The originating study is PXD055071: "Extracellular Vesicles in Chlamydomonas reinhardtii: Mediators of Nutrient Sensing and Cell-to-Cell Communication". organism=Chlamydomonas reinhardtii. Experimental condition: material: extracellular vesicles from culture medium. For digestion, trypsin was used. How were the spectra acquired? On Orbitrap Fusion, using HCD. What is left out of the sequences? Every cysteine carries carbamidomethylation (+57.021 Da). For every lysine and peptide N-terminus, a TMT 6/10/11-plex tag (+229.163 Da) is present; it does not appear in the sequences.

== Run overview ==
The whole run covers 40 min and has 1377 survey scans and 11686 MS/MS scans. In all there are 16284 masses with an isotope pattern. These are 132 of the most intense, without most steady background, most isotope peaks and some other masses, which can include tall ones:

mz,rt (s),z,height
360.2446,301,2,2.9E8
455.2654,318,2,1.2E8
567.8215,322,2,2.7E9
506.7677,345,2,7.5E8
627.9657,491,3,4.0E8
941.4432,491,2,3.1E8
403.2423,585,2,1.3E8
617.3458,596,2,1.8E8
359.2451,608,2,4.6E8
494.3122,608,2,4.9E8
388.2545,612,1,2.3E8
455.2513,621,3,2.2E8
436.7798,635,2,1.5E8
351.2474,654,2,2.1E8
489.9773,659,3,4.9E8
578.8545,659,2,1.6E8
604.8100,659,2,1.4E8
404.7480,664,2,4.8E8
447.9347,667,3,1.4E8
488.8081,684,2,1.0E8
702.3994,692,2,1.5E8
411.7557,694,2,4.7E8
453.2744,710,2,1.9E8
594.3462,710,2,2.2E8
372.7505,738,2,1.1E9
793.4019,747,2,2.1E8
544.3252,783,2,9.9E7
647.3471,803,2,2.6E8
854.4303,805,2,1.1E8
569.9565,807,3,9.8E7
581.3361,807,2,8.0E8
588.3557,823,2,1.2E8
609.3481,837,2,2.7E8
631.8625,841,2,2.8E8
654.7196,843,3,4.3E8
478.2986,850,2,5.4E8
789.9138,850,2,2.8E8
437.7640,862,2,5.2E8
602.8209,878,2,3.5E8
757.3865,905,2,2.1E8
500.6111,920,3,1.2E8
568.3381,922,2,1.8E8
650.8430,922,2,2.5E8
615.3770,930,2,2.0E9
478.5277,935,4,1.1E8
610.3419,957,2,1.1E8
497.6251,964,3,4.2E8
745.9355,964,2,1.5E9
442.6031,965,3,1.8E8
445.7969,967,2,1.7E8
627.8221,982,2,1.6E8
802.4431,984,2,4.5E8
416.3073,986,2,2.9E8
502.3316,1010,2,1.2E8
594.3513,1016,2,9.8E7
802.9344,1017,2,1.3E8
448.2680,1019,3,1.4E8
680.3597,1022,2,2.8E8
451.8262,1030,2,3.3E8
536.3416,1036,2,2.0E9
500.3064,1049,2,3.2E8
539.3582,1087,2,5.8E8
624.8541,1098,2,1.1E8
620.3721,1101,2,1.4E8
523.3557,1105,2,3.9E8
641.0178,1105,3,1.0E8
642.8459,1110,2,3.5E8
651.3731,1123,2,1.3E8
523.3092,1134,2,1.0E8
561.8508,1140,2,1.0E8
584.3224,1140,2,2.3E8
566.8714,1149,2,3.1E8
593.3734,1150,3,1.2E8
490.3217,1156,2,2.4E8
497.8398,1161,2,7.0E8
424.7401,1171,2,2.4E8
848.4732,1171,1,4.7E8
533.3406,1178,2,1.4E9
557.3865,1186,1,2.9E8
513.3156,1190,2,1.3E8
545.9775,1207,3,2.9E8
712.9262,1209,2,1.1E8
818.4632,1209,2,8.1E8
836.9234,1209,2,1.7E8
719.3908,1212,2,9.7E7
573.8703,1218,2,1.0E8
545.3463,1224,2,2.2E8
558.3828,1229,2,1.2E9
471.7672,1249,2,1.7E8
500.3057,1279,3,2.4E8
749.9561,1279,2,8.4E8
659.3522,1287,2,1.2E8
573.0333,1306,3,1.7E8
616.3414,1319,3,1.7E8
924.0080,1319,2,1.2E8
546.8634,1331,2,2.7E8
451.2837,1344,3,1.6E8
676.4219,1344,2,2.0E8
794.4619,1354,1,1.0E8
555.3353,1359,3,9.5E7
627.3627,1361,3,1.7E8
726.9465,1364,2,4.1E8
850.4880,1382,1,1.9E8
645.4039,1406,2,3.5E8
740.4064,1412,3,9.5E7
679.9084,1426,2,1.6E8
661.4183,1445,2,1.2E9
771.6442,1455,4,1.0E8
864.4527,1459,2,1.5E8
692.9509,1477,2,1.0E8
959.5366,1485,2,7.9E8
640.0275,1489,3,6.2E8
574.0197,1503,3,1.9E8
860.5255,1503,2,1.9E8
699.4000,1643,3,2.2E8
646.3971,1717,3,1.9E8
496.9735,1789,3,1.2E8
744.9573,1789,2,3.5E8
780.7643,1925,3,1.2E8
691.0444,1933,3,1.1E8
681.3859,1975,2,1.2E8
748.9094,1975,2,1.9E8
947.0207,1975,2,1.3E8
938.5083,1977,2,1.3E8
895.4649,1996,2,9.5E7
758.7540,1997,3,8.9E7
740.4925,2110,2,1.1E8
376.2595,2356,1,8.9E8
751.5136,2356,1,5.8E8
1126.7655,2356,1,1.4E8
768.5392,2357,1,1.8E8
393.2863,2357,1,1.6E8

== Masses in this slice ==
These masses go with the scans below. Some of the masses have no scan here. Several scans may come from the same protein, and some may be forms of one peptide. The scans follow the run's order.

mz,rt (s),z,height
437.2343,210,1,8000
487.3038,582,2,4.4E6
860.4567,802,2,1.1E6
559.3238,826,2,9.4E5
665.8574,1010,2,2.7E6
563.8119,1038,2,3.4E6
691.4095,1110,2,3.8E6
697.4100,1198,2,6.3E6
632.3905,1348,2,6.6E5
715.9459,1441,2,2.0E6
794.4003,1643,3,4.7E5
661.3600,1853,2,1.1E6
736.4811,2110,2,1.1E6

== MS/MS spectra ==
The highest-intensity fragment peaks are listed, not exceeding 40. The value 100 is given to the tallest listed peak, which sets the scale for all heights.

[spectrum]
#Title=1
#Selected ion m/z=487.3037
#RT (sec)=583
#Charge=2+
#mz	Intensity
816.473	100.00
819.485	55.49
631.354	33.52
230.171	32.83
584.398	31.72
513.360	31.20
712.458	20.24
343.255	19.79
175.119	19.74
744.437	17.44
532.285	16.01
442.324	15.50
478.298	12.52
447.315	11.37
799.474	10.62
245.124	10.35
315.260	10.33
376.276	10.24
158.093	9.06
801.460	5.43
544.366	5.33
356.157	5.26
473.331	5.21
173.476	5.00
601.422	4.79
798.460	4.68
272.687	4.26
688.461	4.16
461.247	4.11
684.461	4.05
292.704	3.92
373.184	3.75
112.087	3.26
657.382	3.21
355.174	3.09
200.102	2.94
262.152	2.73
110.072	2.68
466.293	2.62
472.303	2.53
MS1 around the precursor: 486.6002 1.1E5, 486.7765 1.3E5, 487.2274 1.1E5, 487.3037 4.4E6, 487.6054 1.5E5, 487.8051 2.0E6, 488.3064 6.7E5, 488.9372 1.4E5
Top hit: LVAAQSR (prob. 0.99)
Peak labels:
112.087  imm(R-NH3)
158.093  y1-NH3
175.119  y1
200.102  AQ internal
230.171  cleaved tag
245.124  y2-NH3
262.152  y2
315.260  a1
343.255  b1
373.184  y3-NH3
442.324  b2
461.247  y4
478.298  precursor-H2O²⁺
513.360  b3
532.285  y5
584.398  b4
631.354  y6
684.461  a5
712.458  b5

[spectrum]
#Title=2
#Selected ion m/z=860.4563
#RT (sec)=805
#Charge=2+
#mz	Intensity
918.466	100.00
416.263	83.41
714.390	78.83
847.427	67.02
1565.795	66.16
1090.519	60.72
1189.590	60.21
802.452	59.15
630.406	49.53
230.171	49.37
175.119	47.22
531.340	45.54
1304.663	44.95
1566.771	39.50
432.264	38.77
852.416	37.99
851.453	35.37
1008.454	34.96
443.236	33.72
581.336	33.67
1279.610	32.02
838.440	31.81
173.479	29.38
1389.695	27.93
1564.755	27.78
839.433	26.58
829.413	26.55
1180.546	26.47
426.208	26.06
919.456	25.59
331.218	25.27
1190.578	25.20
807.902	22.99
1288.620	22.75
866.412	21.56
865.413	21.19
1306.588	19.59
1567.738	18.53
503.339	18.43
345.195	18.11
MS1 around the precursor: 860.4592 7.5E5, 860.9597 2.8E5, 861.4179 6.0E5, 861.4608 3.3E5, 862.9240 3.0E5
Top hit: TTVVGDGSTAADVAAR (prob. 0.90)
Peak labels:
175.119  y1
230.171  cleaved tag
331.218  b1
416.263  y4
432.264  b2
503.339  a3
531.340  b3
630.406  b4
802.452  b6
851.453  precursor-H2O²⁺
918.466  y10
1090.519  y12
1189.590  y13
1304.663  b12
1389.695  y15

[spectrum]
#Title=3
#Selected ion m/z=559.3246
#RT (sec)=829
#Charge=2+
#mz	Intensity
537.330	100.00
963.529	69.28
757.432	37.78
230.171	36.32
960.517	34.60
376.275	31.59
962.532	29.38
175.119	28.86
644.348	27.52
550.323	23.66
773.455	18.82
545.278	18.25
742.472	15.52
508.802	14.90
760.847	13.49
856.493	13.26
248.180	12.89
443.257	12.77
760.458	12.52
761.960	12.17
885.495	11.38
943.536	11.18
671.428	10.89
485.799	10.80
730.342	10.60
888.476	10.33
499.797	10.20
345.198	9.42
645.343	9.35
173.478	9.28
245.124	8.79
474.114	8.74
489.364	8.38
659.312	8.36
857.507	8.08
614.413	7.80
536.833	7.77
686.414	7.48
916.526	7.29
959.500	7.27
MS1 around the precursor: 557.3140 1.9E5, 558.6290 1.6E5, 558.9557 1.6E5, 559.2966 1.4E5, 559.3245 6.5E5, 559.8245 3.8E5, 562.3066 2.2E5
Top hit: DAEVLVSR (prob. 0.99)
Peak labels:
175.119  y1
230.171  cleaved tag
245.124  y2-NH3
345.198  b1
545.278  b3
550.323  precursor-H2O²⁺
644.348  b4
757.432  b5
773.455  y7
856.493  b6
943.536  b7

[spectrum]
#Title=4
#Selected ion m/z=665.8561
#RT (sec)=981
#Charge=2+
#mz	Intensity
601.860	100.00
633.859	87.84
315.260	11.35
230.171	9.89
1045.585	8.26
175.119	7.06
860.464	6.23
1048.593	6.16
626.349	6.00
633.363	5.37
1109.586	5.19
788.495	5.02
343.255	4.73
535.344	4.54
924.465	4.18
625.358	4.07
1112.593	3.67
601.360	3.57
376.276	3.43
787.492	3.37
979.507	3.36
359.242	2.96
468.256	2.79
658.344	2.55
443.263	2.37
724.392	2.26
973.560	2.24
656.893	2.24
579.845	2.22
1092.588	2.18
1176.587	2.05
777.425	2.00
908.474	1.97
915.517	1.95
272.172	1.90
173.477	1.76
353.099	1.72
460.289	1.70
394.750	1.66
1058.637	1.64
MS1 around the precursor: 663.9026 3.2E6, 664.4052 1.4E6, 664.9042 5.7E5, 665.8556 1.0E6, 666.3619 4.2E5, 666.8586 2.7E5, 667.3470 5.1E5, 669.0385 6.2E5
Top hit: IM[+15.9949]YAM[+15.9949]TAIR (prob. 0.90)
Peak labels:
175.119  y1
230.171  cleaved tag
315.260  a1
343.255  b1
359.242  y3
443.263  y4-NH3
460.289  y4
625.358  a3
633.859  precursor-CH4SO²⁺
724.392  b4
777.425  y7-CH4SO
908.474  b6-CH4SO
924.465  y8-CH4SO

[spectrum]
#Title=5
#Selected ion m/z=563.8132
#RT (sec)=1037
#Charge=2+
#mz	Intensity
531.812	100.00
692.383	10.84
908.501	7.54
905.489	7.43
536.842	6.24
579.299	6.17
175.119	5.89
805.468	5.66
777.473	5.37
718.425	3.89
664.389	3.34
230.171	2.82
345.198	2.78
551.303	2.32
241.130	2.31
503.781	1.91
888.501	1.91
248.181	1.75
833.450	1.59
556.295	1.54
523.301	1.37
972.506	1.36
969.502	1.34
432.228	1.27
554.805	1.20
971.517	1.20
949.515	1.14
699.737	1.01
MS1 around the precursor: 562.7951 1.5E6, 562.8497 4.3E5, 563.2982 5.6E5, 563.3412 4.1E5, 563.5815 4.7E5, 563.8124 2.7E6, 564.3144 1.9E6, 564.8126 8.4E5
Top hit: DSFIIM[+15.9949]R (prob. 0.90)
Peak labels:
175.119  y1
230.171  cleaved tag
345.198  b1
432.228  b2
531.812  precursor-CH4SO²⁺
551.303  a3
554.805  precursor-H2O²⁺
579.299  b3
664.389  a4
692.383  b4
718.425  y6-CH4SO
777.473  a5
805.468  b5
888.501  b6-CH4SO

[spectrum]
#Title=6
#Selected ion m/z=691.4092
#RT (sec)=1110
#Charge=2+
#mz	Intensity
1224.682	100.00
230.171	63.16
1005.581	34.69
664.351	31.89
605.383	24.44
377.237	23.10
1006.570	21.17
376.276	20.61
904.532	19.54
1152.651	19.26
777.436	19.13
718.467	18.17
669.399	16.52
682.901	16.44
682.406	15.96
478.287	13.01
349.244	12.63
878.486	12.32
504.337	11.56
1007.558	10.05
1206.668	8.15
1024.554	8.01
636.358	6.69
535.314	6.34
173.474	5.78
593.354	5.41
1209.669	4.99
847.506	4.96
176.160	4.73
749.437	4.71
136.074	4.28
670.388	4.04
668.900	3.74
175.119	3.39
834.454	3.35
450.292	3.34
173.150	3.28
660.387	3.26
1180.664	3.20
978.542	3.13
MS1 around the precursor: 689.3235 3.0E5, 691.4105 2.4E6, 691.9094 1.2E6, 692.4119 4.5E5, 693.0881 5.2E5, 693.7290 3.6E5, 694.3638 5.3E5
Top hit: FTGEITQK (prob. 0.99)
Peak labels:
230.171  cleaved tag
349.244  a1
376.276  y1
377.237  b1
450.292  a2
478.287  b2
504.337  y2
535.314  b3
605.383  y3
636.358  a4
664.351  b4
682.406  precursor-H2O²⁺
682.901  precursor-NH3²⁺
718.467  y4
749.437  a5
777.436  b5
847.506  y5
878.486  b6
904.532  y6
1005.581  y7

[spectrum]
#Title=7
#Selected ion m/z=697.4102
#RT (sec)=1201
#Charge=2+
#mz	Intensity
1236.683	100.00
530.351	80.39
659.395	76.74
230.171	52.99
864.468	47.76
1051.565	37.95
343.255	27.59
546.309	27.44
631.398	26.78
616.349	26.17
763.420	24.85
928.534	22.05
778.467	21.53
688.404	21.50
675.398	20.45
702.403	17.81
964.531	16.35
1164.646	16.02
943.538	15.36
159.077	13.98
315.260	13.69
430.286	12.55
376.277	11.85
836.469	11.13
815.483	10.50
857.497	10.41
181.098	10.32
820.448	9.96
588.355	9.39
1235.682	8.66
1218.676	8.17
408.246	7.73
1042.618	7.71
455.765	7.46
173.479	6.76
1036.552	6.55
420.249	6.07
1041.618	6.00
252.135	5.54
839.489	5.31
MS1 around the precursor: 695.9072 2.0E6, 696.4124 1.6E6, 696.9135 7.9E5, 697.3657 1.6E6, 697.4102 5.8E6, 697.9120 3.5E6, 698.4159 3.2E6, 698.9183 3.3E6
Top hit: LSGEFTPGK (prob. 0.99)
Peak labels:
230.171  cleaved tag
315.260  a1
343.255  b1
376.277  y1
430.286  b2
530.351  y3
588.355  a4
616.349  b4
631.398  y4
688.404  precursor-H2O²⁺
763.420  b5
778.467  y5
836.469  a6
864.468  b6
964.531  y7
1051.565  y8

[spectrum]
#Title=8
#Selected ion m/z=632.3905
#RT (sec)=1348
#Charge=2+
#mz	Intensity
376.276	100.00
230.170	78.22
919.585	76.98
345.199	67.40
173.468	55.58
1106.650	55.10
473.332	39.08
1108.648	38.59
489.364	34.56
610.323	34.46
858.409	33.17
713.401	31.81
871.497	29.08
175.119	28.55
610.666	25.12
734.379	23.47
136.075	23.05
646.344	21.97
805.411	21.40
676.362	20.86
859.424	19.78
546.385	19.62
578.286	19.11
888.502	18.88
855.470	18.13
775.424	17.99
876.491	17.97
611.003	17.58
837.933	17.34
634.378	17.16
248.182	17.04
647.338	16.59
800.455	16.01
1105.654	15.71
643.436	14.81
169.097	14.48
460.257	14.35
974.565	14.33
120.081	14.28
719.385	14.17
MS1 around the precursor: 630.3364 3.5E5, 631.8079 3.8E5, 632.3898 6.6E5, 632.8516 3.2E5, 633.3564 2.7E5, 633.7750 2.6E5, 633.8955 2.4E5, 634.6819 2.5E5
Top hit: DLYPGLK (prob. 0.70)
Peak labels:
136.075  imm(Y)
230.170  cleaved tag
345.199  b1
376.276  y1
489.364  y2
546.385  y3
643.436  y4
775.424  b5
888.502  b6
919.585  y6

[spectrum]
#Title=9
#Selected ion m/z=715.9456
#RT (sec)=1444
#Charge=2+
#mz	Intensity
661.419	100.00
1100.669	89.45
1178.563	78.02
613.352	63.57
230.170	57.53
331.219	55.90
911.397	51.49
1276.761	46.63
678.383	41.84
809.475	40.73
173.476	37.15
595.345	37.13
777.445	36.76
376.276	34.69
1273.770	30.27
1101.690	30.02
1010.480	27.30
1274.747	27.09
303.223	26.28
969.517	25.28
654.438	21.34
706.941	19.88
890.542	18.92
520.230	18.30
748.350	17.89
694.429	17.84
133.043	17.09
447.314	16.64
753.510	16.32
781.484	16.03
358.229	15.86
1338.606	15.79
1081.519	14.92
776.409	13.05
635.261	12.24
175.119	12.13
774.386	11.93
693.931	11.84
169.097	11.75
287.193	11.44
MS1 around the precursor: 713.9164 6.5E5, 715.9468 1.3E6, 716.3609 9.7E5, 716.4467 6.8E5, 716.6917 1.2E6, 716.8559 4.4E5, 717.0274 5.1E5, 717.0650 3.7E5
Top hit: TPLLVCAAK (prob. 0.99)
Peak labels:
133.043  imm(C(cam))
230.170  cleaved tag
303.223  a1
331.219  b1
376.276  y1
447.314  y2
654.438  b4
678.383  y4
706.941  precursor-H2O²⁺
753.510  b5
777.445  y5
890.542  y6
1100.669  y8

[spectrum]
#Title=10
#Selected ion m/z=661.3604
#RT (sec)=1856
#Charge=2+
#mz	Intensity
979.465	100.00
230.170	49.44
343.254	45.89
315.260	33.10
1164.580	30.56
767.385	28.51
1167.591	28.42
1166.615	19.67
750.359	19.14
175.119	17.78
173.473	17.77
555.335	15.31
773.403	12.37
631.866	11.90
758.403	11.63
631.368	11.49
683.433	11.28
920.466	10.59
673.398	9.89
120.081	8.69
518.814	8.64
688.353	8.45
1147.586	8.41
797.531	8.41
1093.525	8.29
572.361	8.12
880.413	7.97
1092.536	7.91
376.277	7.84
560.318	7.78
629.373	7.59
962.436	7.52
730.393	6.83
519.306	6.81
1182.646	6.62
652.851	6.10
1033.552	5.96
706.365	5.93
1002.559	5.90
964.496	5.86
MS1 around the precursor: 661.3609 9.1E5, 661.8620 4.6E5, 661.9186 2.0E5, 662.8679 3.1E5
Top hit: IPDW[+31.9898]FLNR (prob. 0.90)
Peak labels:
120.081  imm(F)
175.119  y1
230.170  cleaved tag
315.260  a1
343.254  b1
555.335  b3
652.851  precursor-NH3²⁺
750.359  y5-NH3
767.385  y5
773.403  b4
920.466  b5
962.436  y7-NH3
979.465  y7
1033.552  b6
1147.586  b7

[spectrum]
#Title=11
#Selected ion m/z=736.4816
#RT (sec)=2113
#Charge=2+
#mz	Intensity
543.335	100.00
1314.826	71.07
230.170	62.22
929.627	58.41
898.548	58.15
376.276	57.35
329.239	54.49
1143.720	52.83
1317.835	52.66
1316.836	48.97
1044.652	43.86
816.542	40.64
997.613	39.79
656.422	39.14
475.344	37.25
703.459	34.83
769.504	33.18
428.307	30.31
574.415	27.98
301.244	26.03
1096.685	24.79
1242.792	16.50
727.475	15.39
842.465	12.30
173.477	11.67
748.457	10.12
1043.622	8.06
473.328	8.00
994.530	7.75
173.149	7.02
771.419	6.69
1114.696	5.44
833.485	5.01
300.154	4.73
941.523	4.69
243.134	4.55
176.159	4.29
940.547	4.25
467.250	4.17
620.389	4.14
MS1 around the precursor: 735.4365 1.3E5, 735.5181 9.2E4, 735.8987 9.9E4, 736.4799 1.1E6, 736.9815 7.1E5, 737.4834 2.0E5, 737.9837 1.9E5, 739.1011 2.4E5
Top hit: VVDILEVVK (prob. 0.99)
Peak labels:
230.170  cleaved tag
243.134  LE internal
301.244  a1
329.239  b1
376.276  y1
428.307  b2
475.344  y2
543.335  b3
574.415  y3
656.422  b4
703.459  y4
727.475  precursor-H2O²⁺
769.504  b5
816.542  y5
898.548  b6
929.627  y6
997.613  b7
1044.652  y7
1096.685  b8
1143.720  y8

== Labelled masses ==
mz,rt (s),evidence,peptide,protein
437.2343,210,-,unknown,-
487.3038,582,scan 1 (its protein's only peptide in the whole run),LVAAQSR,MDR-like ABC transporter (A0A2K3CQM8) (rests on one peptide)
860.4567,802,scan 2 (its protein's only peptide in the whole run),TTVVGDGSTAADVAAR,Uncharacterized protein (A0A2K3CRS9) (rests on one peptide)
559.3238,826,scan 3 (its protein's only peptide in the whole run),DAEVLVSR,PNP (rests on one peptide)
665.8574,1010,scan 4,IM[+15.9949]YAM[+15.9949]TAIR,RPS18
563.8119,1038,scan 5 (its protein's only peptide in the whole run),DSFIIM[+15.9949]R,Channelopsin 1 (A0A2K3CXC9) (rests on one peptide)
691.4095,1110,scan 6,FTGEITQK,Uncharacterized protein (A0A2K3E6U0)
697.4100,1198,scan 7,LSGEFTPGK,Uncharacterized protein (A0A2K3E6U0)
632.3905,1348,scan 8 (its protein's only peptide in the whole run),DLYPGLK (uncertain),"Sulfatase N-terminal domain-containing protein (A0A2K3DT49), if the peptide is right (rests on one peptide)"
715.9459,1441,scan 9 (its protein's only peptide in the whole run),TPLLVCAAK,Uncharacterized protein (A0A2K3DMB0) (rests on one peptide)
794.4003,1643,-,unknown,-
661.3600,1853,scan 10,IPDW[+31.9898]FLNR,RPS18
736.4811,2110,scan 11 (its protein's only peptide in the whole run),VVDILEVVK,Uncharacterized protein (A0A2K3D256) (rests on one peptide)

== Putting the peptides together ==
- Scans 4 and 10: 2 peptides of Small ribosomal subunit protein uS13 (RPS18, P49202). These scans cover residues 27-35 and 80-87 of its 153 residues.
- Scans 6 and 7: 2 peptides of Uncharacterized protein (CHLRE_01g032600v5, A0A2K3E6U0). These scans cover residues 371-378 and 480-488 of its 569 residues.